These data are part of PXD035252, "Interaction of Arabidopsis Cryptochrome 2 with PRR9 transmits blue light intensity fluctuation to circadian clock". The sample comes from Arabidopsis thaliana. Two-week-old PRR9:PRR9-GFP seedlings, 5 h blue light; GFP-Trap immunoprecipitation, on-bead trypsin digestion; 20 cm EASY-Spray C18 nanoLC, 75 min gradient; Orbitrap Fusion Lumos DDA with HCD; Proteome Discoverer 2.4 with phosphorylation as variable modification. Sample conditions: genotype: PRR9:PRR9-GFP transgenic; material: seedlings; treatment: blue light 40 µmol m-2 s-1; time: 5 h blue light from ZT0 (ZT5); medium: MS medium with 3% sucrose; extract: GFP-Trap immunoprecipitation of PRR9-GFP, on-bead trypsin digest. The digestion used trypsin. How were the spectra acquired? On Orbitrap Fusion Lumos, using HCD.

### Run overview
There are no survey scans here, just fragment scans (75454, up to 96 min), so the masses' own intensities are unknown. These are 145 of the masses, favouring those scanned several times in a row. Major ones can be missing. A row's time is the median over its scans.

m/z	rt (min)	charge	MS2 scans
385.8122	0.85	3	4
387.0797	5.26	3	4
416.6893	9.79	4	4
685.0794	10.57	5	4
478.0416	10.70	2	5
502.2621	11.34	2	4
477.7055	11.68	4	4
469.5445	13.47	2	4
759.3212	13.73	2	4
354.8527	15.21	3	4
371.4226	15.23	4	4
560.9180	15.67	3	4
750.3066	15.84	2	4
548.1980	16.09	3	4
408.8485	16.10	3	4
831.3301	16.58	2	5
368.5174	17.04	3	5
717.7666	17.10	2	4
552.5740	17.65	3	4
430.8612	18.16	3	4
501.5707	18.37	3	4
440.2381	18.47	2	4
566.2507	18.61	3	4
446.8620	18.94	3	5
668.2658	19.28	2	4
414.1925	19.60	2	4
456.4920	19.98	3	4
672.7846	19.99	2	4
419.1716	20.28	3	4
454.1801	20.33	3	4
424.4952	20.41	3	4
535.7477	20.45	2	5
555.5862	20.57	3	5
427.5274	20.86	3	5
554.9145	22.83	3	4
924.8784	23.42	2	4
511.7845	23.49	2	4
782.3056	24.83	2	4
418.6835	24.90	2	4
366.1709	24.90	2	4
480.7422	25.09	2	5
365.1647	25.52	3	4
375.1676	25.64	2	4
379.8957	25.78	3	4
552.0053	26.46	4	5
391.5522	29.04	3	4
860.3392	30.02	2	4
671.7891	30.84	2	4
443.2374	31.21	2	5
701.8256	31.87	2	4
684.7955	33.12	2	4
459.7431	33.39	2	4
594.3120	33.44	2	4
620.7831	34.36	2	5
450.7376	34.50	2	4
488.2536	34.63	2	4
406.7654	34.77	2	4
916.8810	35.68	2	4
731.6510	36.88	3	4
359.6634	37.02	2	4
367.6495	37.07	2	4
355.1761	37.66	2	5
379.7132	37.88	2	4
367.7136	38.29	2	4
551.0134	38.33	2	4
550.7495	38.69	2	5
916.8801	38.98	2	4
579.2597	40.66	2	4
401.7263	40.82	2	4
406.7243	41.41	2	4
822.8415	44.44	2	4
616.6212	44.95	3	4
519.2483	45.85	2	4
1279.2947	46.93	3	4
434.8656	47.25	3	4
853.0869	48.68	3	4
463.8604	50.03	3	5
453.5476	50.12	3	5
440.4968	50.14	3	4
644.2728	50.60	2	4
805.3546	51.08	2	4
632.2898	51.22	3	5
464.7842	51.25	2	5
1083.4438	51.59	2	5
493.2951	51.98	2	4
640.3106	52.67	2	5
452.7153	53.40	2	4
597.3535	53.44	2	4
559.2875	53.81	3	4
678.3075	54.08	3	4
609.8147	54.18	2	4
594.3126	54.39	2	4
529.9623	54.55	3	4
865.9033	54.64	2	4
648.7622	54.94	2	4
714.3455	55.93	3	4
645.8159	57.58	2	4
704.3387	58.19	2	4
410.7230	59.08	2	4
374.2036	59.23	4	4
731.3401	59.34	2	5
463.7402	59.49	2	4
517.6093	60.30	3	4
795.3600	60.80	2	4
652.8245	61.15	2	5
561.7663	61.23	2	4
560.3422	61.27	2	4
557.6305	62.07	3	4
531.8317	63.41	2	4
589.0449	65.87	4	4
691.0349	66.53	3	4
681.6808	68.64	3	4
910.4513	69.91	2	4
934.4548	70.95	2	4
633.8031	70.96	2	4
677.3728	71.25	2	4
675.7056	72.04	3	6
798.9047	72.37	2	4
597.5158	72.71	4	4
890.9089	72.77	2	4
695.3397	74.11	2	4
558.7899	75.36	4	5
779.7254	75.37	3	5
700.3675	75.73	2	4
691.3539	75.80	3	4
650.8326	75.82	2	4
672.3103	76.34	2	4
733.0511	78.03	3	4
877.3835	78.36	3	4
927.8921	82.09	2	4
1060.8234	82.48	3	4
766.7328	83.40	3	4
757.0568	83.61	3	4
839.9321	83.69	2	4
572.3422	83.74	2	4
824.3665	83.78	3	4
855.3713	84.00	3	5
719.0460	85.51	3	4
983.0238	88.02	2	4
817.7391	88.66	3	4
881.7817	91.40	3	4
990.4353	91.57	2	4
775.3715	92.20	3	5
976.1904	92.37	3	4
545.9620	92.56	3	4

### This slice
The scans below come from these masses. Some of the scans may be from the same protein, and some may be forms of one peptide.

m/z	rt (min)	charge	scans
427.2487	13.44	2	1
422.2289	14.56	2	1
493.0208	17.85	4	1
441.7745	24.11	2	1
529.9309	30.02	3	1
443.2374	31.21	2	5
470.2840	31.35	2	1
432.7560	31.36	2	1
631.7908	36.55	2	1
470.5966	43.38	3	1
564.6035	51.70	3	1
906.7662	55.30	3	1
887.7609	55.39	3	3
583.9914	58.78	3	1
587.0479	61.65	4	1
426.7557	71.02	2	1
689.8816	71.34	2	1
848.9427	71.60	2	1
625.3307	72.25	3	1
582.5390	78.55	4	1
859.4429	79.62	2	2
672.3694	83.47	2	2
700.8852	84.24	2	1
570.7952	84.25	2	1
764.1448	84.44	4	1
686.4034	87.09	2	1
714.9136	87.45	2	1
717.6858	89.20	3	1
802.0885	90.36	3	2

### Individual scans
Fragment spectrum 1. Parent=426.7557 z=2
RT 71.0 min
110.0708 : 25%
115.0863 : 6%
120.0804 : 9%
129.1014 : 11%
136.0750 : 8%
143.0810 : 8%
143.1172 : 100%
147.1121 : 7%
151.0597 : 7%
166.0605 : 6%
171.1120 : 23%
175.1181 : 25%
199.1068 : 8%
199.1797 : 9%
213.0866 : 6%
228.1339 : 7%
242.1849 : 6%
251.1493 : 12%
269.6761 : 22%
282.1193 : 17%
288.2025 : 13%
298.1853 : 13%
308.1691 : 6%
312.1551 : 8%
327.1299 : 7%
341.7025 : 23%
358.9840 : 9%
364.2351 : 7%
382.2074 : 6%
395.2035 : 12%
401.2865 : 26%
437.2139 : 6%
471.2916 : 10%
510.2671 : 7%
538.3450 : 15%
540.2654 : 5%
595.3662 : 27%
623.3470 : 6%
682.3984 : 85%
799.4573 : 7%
Ion assignments:
ion	m/z
y1 +R	175.12
y2 +I	288.20
y3 +L	401.29
y4 +H	538.35
y4(2+)	269.68
y5 +G	595.37
y5(2+)	298.19
int GHL	308.17
int HLI	364.24
int EGHL	437.21
immonium H	110.07
First choice: KEGHLIR (0.90)

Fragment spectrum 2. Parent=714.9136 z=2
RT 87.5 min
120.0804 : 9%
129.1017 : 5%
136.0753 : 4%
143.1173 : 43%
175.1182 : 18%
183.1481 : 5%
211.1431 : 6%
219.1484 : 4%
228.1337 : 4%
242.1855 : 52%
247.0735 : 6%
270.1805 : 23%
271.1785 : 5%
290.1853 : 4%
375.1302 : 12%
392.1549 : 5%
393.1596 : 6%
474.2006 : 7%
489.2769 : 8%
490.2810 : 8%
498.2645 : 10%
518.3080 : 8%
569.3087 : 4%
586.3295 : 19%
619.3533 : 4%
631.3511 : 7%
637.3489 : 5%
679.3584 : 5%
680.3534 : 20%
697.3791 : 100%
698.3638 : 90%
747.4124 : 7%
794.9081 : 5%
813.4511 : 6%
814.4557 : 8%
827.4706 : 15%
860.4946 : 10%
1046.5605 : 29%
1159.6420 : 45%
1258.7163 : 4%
Ion assignments:
ion	m/z
y1 +R	175.12
y4 +PFV	518.31
y5 +T	619.35
y6 +Q	747.41
y7 +L	860.49
y9 +GE	1046.56
y10 +L	1159.64
y11 +V	1258.72
b2 +[+57.0215]-LV	270.18
a1	143.12
a2	242.19
immonium F	120.08
First choice: [+57.0215]-LVLGELQTPFVR (0.75)

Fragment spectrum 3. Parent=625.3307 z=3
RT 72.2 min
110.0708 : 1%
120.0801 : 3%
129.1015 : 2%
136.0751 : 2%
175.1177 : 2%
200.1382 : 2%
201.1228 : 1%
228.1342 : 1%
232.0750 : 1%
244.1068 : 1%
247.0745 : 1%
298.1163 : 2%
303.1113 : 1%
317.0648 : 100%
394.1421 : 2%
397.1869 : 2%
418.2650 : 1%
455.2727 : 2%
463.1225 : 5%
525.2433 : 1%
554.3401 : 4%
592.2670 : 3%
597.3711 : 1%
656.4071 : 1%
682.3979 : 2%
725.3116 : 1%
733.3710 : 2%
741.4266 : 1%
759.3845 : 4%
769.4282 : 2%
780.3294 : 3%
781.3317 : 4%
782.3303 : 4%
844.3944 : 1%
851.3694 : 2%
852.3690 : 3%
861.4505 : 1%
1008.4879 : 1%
Ion assignments:
ion	m/z
y4	418.27
y7 +DAE	733.37
y9 +FQ	1008.49
b4	455.27
b5 +V	554.34
b6 +Q	682.40
b7 +S	769.43
y1-18	129.10
y2-18	200.14
y2-17	201.12
immonium F	120.08
First choice: RLNAVQSPFQDAESIAK (0.90)

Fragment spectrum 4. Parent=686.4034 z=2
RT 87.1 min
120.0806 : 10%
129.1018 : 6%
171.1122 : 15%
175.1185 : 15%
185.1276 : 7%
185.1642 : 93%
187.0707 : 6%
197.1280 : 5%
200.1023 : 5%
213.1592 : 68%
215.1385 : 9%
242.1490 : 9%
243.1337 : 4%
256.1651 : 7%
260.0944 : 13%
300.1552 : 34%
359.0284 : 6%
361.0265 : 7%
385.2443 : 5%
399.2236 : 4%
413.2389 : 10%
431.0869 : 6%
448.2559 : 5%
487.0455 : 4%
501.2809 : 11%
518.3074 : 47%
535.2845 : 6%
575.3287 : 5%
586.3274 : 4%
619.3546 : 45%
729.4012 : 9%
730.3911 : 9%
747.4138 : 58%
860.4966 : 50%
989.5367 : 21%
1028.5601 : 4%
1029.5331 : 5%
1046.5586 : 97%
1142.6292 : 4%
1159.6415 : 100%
Ion assignments:
ion	m/z
y1 +R	175.12
y4 +PFV	518.31
y5 +T	619.35
y6 +Q	747.41
y7 +L	860.50
y8 +E	989.54
y9 +G	1046.56
y10 +L	1159.64
b2 +LV	213.16
y4-17	501.28
y6-18	729.40
y6-17	730.39
y9-17	1029.53
a2	185.16
int LG	171.11
int GE	187.07
int EL-28	215.14
int LQ	242.15
int EL	243.13
int LGE	300.16
int VLGE	399.22
int LGEL	413.24
immonium F	120.08
First choice: LVLGELQTPFVR (0.99)

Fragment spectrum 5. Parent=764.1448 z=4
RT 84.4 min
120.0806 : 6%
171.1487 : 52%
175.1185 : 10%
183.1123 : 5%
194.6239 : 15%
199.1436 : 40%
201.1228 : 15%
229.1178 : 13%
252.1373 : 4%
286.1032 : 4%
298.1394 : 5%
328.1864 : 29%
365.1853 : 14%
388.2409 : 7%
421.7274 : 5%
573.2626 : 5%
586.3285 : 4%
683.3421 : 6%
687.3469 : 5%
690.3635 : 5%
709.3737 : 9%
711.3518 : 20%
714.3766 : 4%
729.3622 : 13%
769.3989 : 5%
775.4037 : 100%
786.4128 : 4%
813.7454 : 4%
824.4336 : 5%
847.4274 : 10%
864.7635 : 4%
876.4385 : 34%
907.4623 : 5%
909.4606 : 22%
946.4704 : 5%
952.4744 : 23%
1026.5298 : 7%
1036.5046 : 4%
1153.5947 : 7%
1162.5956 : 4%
Ion assignments:
ion	m/z
y1 +R	175.12
y3 +GR	388.24
y3(2+)	194.62
y4(2+) +D	252.14
y6 +PE	729.36
y6(2+)	365.19
y7(2+) +I	421.73
y12(2+)	709.37
y18(3+)	690.36
y21(2+) +PSA	1162.60
y21(3+)	775.40
y22(3+) +D	813.75
y23(3+) +T	847.43
y24(3+) +S	876.44
y25(3+) +V	909.46
y26(3+) +E	952.47
b2 +VV	199.14
b3 +E	328.19
y6-18	711.35
y7-18	824.43
y18-17(2+)	1026.53
y21-18(2+)	1153.59
a2	171.15
int VE-28	201.12
int VE	229.12
immonium F	120.08
First choice: VVEVSTDPSAPSRPVDELFSVIPEDGRR (0.90)

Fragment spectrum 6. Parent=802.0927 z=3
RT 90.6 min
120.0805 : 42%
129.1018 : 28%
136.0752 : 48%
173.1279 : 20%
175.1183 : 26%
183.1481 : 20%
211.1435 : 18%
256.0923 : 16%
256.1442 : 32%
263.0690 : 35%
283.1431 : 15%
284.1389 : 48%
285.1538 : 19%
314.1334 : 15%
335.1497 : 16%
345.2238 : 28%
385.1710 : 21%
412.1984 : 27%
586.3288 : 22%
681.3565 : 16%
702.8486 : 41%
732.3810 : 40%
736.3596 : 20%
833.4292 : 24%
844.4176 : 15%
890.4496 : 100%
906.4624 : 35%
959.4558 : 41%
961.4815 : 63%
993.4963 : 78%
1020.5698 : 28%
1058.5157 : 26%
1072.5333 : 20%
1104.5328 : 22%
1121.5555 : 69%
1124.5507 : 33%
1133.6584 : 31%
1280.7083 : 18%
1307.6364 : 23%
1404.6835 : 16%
Ion assignments:
ion	m/z
y1 +R	175.12
y2 +C[+57.0215]	335.15
y6	732.38
y7 +T	833.43
y8 +G	890.45
y9 +A	961.48
y10 +Y	1124.55
b10	1020.57
b11 +I	1133.66
int GNL	285.15
int PTD	314.13
int PTDA	385.17
immonium F	120.08
immonium Y	136.08
First choice: KSPLPIPTDAIFYAGTGNLLC[+57.0215]R (0.90)
Likely co-fragmented peptide: SLPWQSGLFEDGLR (2+, m/z 802.91): y3 345.22, y6 736.36, y8 906.46, y9 993.50, y10 1121.56, y11 1307.64, y12 1404.68

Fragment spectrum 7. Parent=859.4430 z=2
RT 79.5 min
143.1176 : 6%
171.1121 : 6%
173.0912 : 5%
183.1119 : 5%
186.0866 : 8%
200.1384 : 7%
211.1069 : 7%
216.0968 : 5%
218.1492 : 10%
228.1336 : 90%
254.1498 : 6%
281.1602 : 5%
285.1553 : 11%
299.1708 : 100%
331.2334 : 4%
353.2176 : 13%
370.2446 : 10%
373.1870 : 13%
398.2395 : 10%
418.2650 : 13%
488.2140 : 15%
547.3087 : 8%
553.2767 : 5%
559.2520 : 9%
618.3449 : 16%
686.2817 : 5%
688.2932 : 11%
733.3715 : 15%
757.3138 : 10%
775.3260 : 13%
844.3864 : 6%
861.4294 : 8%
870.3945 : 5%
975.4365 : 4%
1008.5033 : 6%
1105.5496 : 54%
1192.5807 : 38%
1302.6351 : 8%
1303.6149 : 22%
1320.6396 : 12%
Relative to scan 3, this peptide measures about 156.10 Da lighter. Shared peaks include that scan's y4, y7 and y9. Moved by the same mass: that scan's b4 to 299.17 (b3 here), b5 to 398.24 (b4 here).
Ion assignments:
ion	m/z
y2 +AK	218.15
y3 +I	331.23
y4 +S	418.27
y5 +E	547.31
y6 +A	618.34
y7 +D	733.37
y8 +Q	861.43
y9 +F	1008.50
y10 +P	1105.55
y10(2+)	553.28
y11 +S	1192.58
y12 +Q	1320.64
b2 +LN	228.13
b3 +A	299.17
b4 +V	398.24
y12-18	1302.64
y12-17	1303.61
b2-17	211.11
b3-18	281.16
a2	200.14
a4	370.24
int AV-28	143.12
int AV	171.11
int NA	186.09
int QS	216.10
int NAV	285.16
int PFQ	373.19
int PFQD	488.21
int PFQDA	559.25
int PFQDAE	688.29
First choice: LNAVQSPFQDAESIAK (0.99)

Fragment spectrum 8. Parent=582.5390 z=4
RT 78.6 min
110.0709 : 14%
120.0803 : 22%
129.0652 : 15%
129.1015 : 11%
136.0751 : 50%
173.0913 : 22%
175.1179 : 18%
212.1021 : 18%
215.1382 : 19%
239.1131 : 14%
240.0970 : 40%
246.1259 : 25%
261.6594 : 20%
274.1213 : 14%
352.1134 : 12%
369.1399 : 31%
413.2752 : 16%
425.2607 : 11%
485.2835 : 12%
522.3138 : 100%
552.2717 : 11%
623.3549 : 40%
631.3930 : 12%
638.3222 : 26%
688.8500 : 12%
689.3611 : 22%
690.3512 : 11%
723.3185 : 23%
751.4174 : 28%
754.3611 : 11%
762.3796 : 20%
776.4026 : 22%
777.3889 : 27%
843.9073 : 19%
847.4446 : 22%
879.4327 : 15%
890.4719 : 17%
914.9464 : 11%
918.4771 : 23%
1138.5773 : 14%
Ion assignments:
ion	m/z
y1 +R	175.12
y3 +HL	425.26
y4 +P	522.31
y4(2+)	261.66
y5 +T	623.35
y6 +Q	751.42
y9 +C[+57.0215]NL	1138.58
y10(2+) +H	638.32
y11(2+) +T	688.85
y12(2+) +F	762.38
y13(2+) +Y	843.91
y14(2+) +A	879.43
y15(2+) +A	914.95
b2-18	239.11
b2-17	240.10
b3-17	369.14
b5-18	552.27
b12-18(2+)	723.32
immonium H	110.07
immonium F	120.08
immonium Y	136.08
First choice: QQELAAYFTHC[+57.0215]NLQTPHLR (0.99)

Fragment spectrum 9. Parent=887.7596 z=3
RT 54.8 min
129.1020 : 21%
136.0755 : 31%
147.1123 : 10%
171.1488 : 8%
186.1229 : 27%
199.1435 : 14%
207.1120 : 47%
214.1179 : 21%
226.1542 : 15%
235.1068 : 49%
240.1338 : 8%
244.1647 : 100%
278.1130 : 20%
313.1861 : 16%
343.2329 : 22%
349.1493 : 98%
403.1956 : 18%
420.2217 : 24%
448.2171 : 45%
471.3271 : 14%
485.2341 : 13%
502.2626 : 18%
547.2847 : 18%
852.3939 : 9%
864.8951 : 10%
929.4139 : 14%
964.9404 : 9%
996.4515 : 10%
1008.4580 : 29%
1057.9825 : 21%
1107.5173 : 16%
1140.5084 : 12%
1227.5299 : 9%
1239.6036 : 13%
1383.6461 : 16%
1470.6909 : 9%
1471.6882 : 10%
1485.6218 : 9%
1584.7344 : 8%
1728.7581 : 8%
Ion assignments:
ion	m/z
y1 +K	147.11
y2 +P	244.16
y3 +V	343.23
y4 +K	471.33
y12	1239.60
y15 +SGS	1470.69
y16 +N	1584.73
y18(2+) +GS	864.90
y19(2+) +E	929.41
y20(2+) +A	964.94
y21(2+) +S	1008.46
y22(2+) +V	1057.98
y23(2+) +V	1107.52
b2 +AY	235.11
b3 +N	349.15
b4 +V	448.22
b5 +V	547.28
y1-18	129.10
y2-18	226.15
a2	207.11
a4	420.22
int VV-28	171.15
int NV-28	186.12
int VV	199.14
int NV	214.12
int YN	278.11
int NVV	313.19
immonium Y	136.08
y15 M+1	1471.69
First choice: AYNVVVSAEGSNSGSGSSSSEAYKVPK (0.99)

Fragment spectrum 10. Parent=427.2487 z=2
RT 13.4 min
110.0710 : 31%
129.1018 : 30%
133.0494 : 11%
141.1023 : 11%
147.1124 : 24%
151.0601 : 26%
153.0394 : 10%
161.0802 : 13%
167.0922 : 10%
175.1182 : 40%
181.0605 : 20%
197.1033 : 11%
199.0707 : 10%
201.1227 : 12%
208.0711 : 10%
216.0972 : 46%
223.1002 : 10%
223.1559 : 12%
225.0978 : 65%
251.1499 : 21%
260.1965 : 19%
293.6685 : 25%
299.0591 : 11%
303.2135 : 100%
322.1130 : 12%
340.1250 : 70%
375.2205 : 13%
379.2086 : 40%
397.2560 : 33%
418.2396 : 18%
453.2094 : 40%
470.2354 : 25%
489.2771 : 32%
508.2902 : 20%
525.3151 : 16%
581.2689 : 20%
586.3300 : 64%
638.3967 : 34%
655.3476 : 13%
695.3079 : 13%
Ion assignments:
ion	m/z
y1 +K	147.11
y2 +L	260.20
y3 +H	397.26
y4 +Q	525.32
y5 +I	638.40
b2 +SQ	216.10
y1-18	129.10
y4-17	508.29
y6-17(2+)	375.22
b2-17	199.07
p-18(2+)	418.24
int IQH	379.21
immonium H	110.07
First choice: SQIQHLK (0.99)
Likely co-fragmented peptide: SHDLQNPADKR (3+, m/z 427.55): y1 175.12, b2 225.10, y2 303.21, b3 340.13, b4 453.21, y4 489.28, b5 581.27, y5 586.33, b6 695.31

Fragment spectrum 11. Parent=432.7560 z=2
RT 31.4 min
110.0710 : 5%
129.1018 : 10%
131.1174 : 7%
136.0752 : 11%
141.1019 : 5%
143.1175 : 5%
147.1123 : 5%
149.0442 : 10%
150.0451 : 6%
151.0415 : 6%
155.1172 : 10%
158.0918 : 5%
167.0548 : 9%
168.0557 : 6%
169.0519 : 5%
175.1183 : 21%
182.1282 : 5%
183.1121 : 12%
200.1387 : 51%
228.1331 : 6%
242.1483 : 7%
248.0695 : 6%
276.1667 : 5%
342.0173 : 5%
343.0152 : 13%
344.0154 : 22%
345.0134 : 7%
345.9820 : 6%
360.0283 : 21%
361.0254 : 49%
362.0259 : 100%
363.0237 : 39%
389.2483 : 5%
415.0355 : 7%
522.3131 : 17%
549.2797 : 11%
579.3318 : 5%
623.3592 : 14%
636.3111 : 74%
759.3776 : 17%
Against scan 8, the neutral mass is about 1462.63 Da lighter. The peaks in common include scan 8's y1, y4 and y5.
Ion assignments:
ion	m/z
y1 +R	175.12
y4 +PHL	522.31
y5 +T	623.36
b2 +LQ	242.15
y1-17	158.09
immonium H	110.07
First choice: LQTPHLR (0.90)

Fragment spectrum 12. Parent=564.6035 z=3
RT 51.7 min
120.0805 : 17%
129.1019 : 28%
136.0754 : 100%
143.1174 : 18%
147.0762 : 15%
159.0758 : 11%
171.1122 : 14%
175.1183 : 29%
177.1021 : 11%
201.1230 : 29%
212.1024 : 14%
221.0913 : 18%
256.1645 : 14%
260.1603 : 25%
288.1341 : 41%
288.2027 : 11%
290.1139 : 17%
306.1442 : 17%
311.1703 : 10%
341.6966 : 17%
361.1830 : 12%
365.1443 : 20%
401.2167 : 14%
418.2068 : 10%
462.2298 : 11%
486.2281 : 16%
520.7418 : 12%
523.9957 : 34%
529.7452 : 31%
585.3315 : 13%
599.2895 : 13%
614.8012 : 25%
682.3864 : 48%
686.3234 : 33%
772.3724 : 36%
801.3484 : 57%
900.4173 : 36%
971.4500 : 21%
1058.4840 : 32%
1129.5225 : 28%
Ion assignments:
ion	m/z
y1 +R	175.12
y3 +GE	361.18
y4 +T	462.23
y5 +H	599.29
y6 +S	686.32
y7 +D	801.35
y8 +V	900.42
y9 +A	971.45
y9(2+)	486.23
y10 +S	1058.48
y10(2+)	529.75
y11 +A	1129.52
y12(2+) +V	614.80
b4	365.14
y10-18(2+)	520.74
b3-18	290.11
int VA-28	143.12
int AS	159.08
int VA	171.11
int YG	221.09
int GVV	256.16
immonium Y	136.08
First choice: GSYGVVASAVDSHTGER (0.99)

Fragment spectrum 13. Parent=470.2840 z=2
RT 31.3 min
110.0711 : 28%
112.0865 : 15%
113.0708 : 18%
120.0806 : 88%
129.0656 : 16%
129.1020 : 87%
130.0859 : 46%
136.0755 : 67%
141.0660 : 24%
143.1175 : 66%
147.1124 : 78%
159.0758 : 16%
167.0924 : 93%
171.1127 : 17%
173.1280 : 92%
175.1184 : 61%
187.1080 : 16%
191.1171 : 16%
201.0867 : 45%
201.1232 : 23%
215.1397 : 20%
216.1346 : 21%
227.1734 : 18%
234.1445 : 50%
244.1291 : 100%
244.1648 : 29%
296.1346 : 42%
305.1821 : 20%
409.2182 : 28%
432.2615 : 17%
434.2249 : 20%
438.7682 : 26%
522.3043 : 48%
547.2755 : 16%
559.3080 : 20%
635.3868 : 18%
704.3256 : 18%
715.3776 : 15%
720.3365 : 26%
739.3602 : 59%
Ion assignments:
ion	m/z
y1 +K	147.11
y2 +S	234.14
y3 +A	305.18
b2 +H[+57.0215]T	296.13
b3 +I	409.22
b4 +I	522.30
b5 +I	635.39
y1-18	129.10
y1-17	130.09
y2-18	216.13
y4-17(2+)	201.12
a1	167.09
immonium H	110.07
First choice: H[+57.0215]TIIIASK (0.55); else [+57.0215]-HTIIIASK (0.15)
The site of the modification is ambiguous.

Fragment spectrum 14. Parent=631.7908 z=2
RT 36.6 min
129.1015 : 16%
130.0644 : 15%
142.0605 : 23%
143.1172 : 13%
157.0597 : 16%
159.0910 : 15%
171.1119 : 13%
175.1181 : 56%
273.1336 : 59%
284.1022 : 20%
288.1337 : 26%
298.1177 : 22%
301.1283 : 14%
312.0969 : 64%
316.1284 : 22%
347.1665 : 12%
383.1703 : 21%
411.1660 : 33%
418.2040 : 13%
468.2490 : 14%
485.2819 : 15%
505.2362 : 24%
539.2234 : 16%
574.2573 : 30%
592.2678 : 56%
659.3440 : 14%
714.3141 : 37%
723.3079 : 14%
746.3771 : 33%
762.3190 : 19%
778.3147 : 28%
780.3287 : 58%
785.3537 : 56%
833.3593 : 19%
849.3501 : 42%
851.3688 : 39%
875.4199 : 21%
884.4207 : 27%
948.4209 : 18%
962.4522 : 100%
Ion assignments:
ion	m/z
y1 +R	175.12
y4 +PNV	485.28
y6 +SS	659.34
y7 +S	746.38
y8 +E	875.42
y9 +S	962.45
b2 +[+57.0215]-GW	301.13
a2	273.13
immonium W	159.09
First choice: [+57.0215]-GWSESSSPNVR (0.60)

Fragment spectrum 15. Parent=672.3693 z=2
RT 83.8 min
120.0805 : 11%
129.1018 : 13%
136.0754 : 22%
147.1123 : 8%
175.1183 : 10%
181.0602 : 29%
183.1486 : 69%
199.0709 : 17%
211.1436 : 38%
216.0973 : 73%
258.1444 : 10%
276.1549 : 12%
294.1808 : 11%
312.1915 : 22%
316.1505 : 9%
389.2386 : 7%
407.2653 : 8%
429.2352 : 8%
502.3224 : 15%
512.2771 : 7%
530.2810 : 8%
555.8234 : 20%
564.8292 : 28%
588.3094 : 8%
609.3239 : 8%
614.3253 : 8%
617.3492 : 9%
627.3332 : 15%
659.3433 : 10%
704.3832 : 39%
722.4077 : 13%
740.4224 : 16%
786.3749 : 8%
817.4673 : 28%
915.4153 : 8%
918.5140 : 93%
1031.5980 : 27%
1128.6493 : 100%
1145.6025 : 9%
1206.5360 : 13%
Ion assignments:
ion	m/z
y1 +K	147.11
y2 +E	276.15
y3 +I	389.24
y4 +L	502.32
y5 +D	617.35
y6 +S	704.38
y7 +I	817.47
y8 +T	918.51
y9 +L	1031.60
y10 +P	1128.65
y10(2+)	564.83
b2 +SQ	216.10
y1-18	129.10
y2-18	258.14
y10-18(2+)	555.82
b2-17	199.07
int PL-28	183.15
int PL	211.14
int PLT-18	294.18
int PLT	312.19
int ISD	316.15
int ISDL	429.24
int PLTISD	627.33
First choice: SQPLTISDLIEK (0.90)

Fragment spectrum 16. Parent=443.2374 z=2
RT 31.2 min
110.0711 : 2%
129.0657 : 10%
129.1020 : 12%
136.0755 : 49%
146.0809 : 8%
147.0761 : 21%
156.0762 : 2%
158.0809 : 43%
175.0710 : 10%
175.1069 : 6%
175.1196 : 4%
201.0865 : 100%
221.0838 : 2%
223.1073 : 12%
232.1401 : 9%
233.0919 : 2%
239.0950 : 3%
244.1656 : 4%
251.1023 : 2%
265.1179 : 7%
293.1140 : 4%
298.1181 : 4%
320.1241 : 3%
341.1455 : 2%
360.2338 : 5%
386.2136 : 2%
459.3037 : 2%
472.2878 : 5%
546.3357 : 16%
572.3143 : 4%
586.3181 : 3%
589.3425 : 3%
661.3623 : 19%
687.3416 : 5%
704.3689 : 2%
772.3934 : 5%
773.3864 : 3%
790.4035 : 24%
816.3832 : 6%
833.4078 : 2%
Ion assignments:
ion	m/z
y2 +PK	244.17
b2 +[+42.0106]-TG	201.09
y1-18	129.10
First choice: [+42.0106]-TGEVVNPK (0.65); else IGEEVNPK (0.25)
Different peptides fit this precursor.

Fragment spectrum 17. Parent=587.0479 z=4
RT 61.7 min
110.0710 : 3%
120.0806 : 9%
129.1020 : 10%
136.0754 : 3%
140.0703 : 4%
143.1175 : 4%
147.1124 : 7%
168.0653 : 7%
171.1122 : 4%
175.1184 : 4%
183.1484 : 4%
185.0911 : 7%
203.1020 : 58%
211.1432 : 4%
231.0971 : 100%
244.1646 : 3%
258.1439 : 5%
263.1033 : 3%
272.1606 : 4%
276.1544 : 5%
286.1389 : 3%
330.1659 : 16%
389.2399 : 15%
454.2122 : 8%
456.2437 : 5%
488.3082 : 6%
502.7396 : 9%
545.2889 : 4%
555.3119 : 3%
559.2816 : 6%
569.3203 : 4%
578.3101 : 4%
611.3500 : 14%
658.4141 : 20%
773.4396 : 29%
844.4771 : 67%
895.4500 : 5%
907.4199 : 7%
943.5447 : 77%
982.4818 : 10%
Ion assignments:
ion	m/z
y1 +K	147.11
y8	895.45
y9 +S	982.48
b8	907.42
b8(2+)	454.21
b9(2+) +P	502.74
b10(2+) +L	559.28
a2	129.10
immonium H	110.07
immonium F	120.08
immonium Y	136.08
First choice: GVHFHNSQPLFVSGGDDYKIK (0.90)
Likely co-fragmented peptide: TEVADGLVLEK (2+, m/z 587.32): b2 231.10, y2 276.15, b3 330.17, y3 389.24, y4 488.31, y6 658.41, y7 773.44, y8 844.48, y9 943.54

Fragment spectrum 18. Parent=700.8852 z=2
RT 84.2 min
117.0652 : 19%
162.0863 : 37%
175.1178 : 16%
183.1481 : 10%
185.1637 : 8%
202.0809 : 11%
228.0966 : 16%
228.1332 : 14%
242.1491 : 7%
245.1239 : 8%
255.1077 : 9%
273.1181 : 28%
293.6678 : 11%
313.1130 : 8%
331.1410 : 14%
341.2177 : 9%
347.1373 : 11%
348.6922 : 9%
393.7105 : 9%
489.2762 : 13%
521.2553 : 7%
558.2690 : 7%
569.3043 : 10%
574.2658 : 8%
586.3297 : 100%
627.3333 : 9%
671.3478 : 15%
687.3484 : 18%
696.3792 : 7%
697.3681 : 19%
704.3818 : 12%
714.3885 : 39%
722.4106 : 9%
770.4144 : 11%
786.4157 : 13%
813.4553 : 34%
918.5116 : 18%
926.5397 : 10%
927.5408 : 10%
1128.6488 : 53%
Ion assignments:
ion	m/z
y6	704.38
y8 +TI	918.51
y10 +PL	1128.65
b2 +[+57.0215]-SQ	273.12
y6-17	687.35
b2-18	255.11
a1	117.07
a2	245.12
int PLTISD	627.33
First choice: [+57.0215]-SQPLTISDLIEK (0.40)

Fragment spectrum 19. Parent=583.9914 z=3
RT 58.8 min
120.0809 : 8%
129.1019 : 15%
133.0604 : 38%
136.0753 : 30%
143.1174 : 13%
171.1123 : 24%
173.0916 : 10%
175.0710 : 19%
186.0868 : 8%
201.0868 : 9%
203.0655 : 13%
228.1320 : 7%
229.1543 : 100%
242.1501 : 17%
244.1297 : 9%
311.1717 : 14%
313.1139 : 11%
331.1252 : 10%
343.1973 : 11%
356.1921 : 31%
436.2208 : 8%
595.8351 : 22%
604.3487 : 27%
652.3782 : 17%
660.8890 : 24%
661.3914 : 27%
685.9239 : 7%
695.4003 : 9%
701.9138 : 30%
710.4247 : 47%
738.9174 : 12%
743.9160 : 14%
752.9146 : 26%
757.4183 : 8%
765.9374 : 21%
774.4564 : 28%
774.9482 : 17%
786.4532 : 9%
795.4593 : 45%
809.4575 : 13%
Ion assignments:
ion	m/z
y1 +N	133.06
y11(2+)	604.35
y12(2+) +I	660.89
y13(2+) +V	710.42
y14(2+) +Q	774.46
b2 +DS	203.07
b3 +Q	331.13
b14(2+)	752.91
b15(2+) +L	809.46
y2-18	228.13
y11-17(2+)	595.84
y12-17(2+)	652.38
y13-17(2+)	701.91
y14-17(2+)	765.94
b3-18	313.11
b14-18(2+)	743.92
a2	175.07
y12(2+) M+1	661.39
First choice: DSQVIPIRRPGTPSLN (0.90)

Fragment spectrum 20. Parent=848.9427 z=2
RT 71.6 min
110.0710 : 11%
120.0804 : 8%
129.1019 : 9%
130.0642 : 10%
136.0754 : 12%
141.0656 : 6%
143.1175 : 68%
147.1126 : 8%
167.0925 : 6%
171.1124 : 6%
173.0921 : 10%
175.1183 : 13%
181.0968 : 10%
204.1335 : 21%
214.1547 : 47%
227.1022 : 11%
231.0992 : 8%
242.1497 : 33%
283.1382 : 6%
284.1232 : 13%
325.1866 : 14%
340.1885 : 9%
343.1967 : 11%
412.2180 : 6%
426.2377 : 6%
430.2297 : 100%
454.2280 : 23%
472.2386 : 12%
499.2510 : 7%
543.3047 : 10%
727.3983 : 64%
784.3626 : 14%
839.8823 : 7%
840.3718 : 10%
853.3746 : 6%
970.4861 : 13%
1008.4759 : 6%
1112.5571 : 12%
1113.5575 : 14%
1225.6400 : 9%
Ion assignments:
ion	m/z
y1 +K	147.11
y2 +G	204.13
y4 +PE	430.23
y7 +PSL	727.40
y11	1112.56
y12 +L	1225.64
b1 +[+57.0215]-L	171.11
b2 +A	242.15
b3 +T	343.20
b4 +E	472.24
b9	970.49
y1-18	129.10
y4-18	412.22
b3-18	325.19
b4-18	454.23
a1	143.12
a2	214.15
int AT	173.09
int PE	227.10
int TE	231.10
int PEG	284.12
int LPE	340.19
y11 M+1	1113.56
First choice: [+57.0215]-LATELGDNVPSLPEGK (0.85)

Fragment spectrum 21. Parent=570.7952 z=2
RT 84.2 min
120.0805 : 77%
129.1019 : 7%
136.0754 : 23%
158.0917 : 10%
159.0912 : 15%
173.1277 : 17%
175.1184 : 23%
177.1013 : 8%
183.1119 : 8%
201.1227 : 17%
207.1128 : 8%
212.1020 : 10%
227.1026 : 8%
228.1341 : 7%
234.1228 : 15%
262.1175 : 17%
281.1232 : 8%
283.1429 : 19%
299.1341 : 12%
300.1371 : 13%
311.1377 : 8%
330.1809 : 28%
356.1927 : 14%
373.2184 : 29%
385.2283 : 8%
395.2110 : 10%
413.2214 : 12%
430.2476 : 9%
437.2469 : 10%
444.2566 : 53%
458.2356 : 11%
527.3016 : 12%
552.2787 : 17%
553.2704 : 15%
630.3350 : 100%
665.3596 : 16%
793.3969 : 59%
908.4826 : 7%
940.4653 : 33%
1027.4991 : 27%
Ion assignments:
ion	m/z
y1 +R	175.12
y7	793.40
y8 +F	940.47
y9 +S	1027.50
b2 +IS	201.12
y1-17	158.09
b2-18	183.11
b3-18	330.18
b8-17(2+)	395.21
a2	173.13
immonium F	120.08
First choice: ISFVSGSKC[+57.0215]R (0.85)

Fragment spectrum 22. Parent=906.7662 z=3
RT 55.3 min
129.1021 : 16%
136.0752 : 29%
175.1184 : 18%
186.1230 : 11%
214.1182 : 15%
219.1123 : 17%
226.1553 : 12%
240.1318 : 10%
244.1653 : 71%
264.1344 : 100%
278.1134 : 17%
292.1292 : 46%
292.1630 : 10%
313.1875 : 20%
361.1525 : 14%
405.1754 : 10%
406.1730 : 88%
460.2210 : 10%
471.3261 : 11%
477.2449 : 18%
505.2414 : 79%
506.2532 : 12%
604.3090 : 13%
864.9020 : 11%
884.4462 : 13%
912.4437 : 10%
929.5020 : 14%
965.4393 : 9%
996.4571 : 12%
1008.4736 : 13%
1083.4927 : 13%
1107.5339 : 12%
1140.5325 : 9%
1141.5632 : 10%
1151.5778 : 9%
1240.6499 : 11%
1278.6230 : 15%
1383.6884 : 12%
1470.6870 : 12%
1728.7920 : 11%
Ion assignments:
ion	m/z
y2 +PK	244.17
y4 +KV	471.33
y14	1383.69
y15 +S	1470.69
y18 +GSN	1728.79
y18(2+)	864.90
y21(2+) +SAE	1008.47
y23(2+) +VV	1107.53
b2 +[+57.0215]-AY	292.13
b3 +N	406.17
b4 +V	505.24
b5 +V	604.31
y1-18	129.10
y2-18	226.16
a2	264.13
a4	477.24
int NV-28	186.12
int NV	214.12
int YN	278.11
int YK	292.16
int NVV	313.19
immonium Y	136.08
First choice: [+57.0215]-AYNVVVSAEGSNSGSGSSSSEAYKVPK (0.40)

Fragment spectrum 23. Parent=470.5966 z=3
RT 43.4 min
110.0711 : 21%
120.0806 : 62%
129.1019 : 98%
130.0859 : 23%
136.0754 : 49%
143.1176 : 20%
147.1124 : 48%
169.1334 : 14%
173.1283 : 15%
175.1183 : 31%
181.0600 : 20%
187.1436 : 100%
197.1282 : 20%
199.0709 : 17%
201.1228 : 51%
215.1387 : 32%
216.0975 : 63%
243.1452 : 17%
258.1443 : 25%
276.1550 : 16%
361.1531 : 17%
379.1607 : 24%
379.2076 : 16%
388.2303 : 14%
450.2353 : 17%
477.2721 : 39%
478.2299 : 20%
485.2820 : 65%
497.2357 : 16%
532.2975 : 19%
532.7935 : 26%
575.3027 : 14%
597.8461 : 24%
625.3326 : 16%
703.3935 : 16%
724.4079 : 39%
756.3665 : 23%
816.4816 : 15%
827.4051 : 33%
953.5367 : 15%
Against scan 10, the neutral mass is about 556.29 Da heavier. Recurring here: that scan's b2 and y1. Moved by the same mass: that scan's y2 to 816.48 (y7 here), y3 to 953.54 (y8 here).
Ion assignments:
ion	m/z
y1 +K	147.11
y2 +E	276.16
y5 +DAI	575.30
y6 +K	703.39
y7 +L	816.48
y8 +H	953.54
y8(2+)	477.27
y10(2+) +IQ	597.85
b2 +SQ	216.10
y1-18	129.10
y1-17	130.09
y2-18	258.14
y9-18(2+)	532.30
y9-17(2+)	532.79
b2-17	199.07
int IQH	379.21
immonium H	110.07
First choice: SQIQHLKDAIEK (0.99)

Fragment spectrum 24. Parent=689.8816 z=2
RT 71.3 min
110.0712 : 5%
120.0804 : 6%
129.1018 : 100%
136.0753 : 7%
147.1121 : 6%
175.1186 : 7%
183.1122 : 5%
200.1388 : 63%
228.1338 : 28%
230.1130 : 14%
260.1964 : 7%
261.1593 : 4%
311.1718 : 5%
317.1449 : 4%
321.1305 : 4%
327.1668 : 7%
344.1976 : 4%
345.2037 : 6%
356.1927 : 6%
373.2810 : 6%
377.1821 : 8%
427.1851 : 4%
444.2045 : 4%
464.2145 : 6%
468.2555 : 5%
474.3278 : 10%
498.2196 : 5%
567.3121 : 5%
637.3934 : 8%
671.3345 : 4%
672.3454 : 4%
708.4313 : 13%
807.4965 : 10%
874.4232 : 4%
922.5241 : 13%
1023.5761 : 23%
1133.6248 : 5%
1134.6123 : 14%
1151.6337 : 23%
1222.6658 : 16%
Ion assignments:
ion	m/z
y1 +K	147.11
y2 +I	260.20
y3 +L	373.28
y4 +T	474.33
y5 +Y	637.39
y6 +A	708.43
y7 +V	807.50
y8 +D	922.52
y9 +T	1023.58
y10 +Q	1151.63
y11 +A	1222.67
b2 +[+57.0215]-VA	228.13
b3 +Q	356.19
b6 +TDV	671.33
y10-18	1133.62
y10-17	1134.61
y10-18(2+)	567.31
a1	129.10
a2	200.14
int QT	230.11
immonium Y	136.08
First choice: [+57.0215]-VAQTDVAYTLIK (0.80)

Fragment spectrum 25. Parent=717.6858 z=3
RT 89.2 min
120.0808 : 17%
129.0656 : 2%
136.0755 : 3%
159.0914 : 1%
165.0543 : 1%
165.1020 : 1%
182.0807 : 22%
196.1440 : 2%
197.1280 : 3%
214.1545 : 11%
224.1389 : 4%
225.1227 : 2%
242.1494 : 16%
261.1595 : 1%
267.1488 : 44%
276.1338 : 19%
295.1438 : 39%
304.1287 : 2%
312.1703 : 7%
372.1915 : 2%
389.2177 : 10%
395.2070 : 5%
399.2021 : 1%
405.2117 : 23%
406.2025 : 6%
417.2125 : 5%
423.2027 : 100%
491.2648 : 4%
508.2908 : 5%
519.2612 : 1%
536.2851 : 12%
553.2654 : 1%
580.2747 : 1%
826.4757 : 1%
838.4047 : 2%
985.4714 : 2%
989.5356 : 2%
Ion assignments:
ion	m/z
y7	826.48
y8 +Y	989.54
immonium F	120.08
immonium Y	136.08
immonium W	159.09
First choice: SGAWDDNGVFIYTTLNHIK (0.60)

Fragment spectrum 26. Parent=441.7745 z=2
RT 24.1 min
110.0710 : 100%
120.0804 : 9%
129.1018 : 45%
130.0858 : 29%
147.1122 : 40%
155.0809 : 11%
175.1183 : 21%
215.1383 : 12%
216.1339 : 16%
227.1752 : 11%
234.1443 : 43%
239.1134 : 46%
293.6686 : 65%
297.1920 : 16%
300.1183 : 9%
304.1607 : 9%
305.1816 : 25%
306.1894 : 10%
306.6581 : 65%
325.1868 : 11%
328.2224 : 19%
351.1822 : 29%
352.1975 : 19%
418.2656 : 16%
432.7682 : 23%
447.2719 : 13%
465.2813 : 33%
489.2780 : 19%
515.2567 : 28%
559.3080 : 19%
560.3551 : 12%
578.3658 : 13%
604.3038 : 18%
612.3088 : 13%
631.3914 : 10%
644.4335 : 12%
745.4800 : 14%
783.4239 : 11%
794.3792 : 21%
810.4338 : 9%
Ion assignments:
ion	m/z
y1 +K	147.11
y2 +S	234.14
y3 +A	305.18
y4 +I	418.27
y6 +II	644.43
y7 +T	745.48
b2 +HT	239.11
b3 +I	352.20
b4 +I	465.28
b5 +I	578.37
y1-18	129.10
y1-17	130.09
y2-18	216.13
b4-18	447.27
b5-18	560.36
b6-18	631.39
p-18(2+)	432.77
int TI	215.14
int II	227.18
int TII	328.22
immonium H	110.07
First choice: HTIIIASK (0.99)

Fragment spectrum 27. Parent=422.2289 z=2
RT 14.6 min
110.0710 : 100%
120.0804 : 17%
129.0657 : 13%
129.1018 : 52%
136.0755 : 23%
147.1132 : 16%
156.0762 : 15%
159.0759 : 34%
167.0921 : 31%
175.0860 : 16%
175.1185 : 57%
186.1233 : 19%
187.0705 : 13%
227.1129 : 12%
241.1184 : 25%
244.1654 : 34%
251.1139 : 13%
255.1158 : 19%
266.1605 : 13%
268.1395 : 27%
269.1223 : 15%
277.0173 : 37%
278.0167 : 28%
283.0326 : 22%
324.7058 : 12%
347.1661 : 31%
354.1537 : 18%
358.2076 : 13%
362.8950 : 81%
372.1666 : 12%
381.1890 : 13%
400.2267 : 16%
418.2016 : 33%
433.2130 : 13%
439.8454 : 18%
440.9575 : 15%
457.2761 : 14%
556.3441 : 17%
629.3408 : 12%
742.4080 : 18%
Ion assignments:
ion	m/z
y1 +K	147.11
y2 +P	244.17
y3 +N	358.21
y4 +V	457.28
y5 +V	556.34
y7 +GE	742.41
b2 +TG	159.08
y1-18	129.10
First choice: TGEVVNPK (0.90)

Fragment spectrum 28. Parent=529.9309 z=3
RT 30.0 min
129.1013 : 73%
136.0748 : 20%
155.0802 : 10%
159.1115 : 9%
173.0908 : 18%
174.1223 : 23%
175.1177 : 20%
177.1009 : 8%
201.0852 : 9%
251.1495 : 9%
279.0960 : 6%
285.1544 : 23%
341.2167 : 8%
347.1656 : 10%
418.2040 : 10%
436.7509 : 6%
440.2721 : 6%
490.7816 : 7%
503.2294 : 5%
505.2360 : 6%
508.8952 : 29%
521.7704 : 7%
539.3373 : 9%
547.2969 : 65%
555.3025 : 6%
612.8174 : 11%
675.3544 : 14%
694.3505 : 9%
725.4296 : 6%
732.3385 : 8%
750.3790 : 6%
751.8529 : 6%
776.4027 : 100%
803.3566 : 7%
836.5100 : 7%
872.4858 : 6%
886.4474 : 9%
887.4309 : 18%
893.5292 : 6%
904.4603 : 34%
Ion assignments:
ion	m/z
y3 +HRK	440.27
y4 +V	539.34
y7 +PSI	836.51
y8 +G	893.53
y9(2+) +S	490.78
y10(2+) +E	555.30
y11(2+) +D	612.82
y12(2+) +Y	694.35
b2 +AE	201.09
y1-18	129.10
a2	173.09
immonium Y	136.07
First choice: AEYDESGPSIVHRK (0.99)

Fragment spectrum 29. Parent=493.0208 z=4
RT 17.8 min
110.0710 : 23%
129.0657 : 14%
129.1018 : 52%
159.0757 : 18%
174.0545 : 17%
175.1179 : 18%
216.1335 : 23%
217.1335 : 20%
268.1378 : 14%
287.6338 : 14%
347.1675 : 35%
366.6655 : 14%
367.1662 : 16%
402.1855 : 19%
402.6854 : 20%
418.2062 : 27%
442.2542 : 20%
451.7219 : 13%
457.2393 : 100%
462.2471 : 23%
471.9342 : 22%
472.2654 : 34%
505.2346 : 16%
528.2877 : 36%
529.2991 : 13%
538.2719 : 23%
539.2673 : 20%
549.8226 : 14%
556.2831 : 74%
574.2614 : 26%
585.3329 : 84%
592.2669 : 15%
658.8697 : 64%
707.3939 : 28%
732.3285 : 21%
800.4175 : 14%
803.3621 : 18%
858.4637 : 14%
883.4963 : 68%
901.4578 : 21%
Ion assignments:
ion	m/z
y4	529.30
y7 +PKE	883.50
y7(2+)	442.25
y9(2+) +SK	549.82
y10(2+) +A	585.33
y11(2+) +F	658.87
y12(2+) +P	707.39
y12(3+)	471.93
b5	556.28
b7 +PF	800.42
y1-18	129.10
b2-17	268.14
b5-18	538.27
b5-17	539.27
a5	528.29
int AS	159.08
int SK	216.13
y12(3+) M+1	472.27
First choice: QRPSSPFASKPKEERPK (0.90)

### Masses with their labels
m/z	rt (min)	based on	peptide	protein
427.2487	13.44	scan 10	SQIQHLK	Ribosomal protein L7Ae/L30e/S12e/Gadd45 family protein (F4JRD3)
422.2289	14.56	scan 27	TGEVVNPK	a variant or close relative of Ribosomal protein L7Ae/L30e/S12e/Gadd45 family protein (F4JRD3)
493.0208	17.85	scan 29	QRPSSPFASKPKEERPK	PTAC16
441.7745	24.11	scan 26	HTIIIASK	At1g62020 (or a close relative)
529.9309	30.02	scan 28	AEYDESGPSIVHRK	ACT11 (or a close relative)
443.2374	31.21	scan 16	[+42.0106]-TGEVVNPK (uncertain)	a variant or close relative of Ribosomal protein L7Ae/L30e/S12e/Gadd45 family protein (F4JRD3), if the peptide is right
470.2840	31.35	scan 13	H[+57.0215]TIIIASK (uncertain)	At1g62020 (or a close relative), if the peptide is right
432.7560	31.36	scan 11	LQTPHLR	At1g62020 (or a close relative)
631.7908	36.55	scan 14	[+57.0215]-GWSESSSPNVR (uncertain)	At1g62020 (or a close relative), if the peptide is right
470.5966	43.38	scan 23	SQIQHLKDAIEK	Ribosomal protein L7Ae/L30e/S12e/Gadd45 family protein (F4JRD3)
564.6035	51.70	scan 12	GSYGVVASAVDSHTGER	MPK8
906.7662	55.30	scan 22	[+57.0215]-AYNVVVSAEGSNSGSGSSSSEAYKVPK (only a guess)	PTAC16, if the peptide is right
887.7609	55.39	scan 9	AYNVVVSAEGSNSGSGSSSSEAYKVPK	PTAC16
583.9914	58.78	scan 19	DSQVIPIRRPGTPSLN	At1g62020 (or a close relative)
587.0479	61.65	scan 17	GVHFHNSQPLFVSGGDDYKIK	At1g62020 (or a close relative)
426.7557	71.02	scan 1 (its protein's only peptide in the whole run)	KEGHLIR	hypothetical protein (A0A7G2EBQ4) (rests on one peptide)
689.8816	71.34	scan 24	[+57.0215]-VAQTDVAYTLIK (uncertain)	PTAC16, if the peptide is right
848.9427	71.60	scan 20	[+57.0215]-LATELGDNVPSLPEGK	At1g62020
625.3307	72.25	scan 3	RLNAVQSPFQDAESIAK	PTAC16
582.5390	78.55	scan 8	QQELAAYFTHC[+57.0215]NLQTPHLR	At1g62020
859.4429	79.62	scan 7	LNAVQSPFQDAESIAK	PTAC16
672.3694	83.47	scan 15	SQPLTISDLIEK	PTAC16
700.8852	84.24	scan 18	[+57.0215]-SQPLTISDLIEK (only a guess)	PTAC16, if the peptide is right
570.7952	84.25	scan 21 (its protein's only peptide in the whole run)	ISFVSGSKC[+57.0215]R	hypothetical protein (A0A7G2ECA6) (rests on one peptide)
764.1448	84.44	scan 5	VVEVSTDPSAPSRPVDELFSVIPEDGRR	PTAC16
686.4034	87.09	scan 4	LVLGELQTPFVR	At1g62020 (or a close relative)
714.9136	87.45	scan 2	[+57.0215]-LVLGELQTPFVR (uncertain)	At1g62020 (or a close relative), if the peptide is right
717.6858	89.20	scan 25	SGAWDDNGVFIYTTLNHIK (uncertain)	At1g62020 (or a close relative), if the peptide is right
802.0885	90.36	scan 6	KSPLPIPTDAIFYAGTGNLLC[+57.0215]R	At1g62020

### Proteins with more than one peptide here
- Scans 3, 5, 7, 9, 15 and 29: 6 peptides of Protein PLASTID TRANSCRIPTIONALLY ACTIVE 16, chloroplastic (PTAC16, Q9STF2). These scans cover residues 148-164, 237-248, 272-298, 319-346 and 470-486 of its 510 residues. Scans 18, 22 and 24 may belong here too.
- Scans 4, 6, 8, 11, 17, 19, 20 and 26: 8 peptides of Coatomer subunit alpha-1 (At1g62020, Q94A40). These scans cover residues 56-76, 350-365, 448-469, 483-494, 511-518, 776-791 and 1076-1094 of its 1216 residues. 5 of the peptides could also come from a close relative. Scans 2, 13, 14 and 25 may belong here too.
- Scans 10, 23 and 27: 3 peptides of Ribosomal protein L7Ae/L30e/S12e/Gadd45 family protein (At4g12600, F4JRD3) or of its close relatives. Scan 16 may belong here too.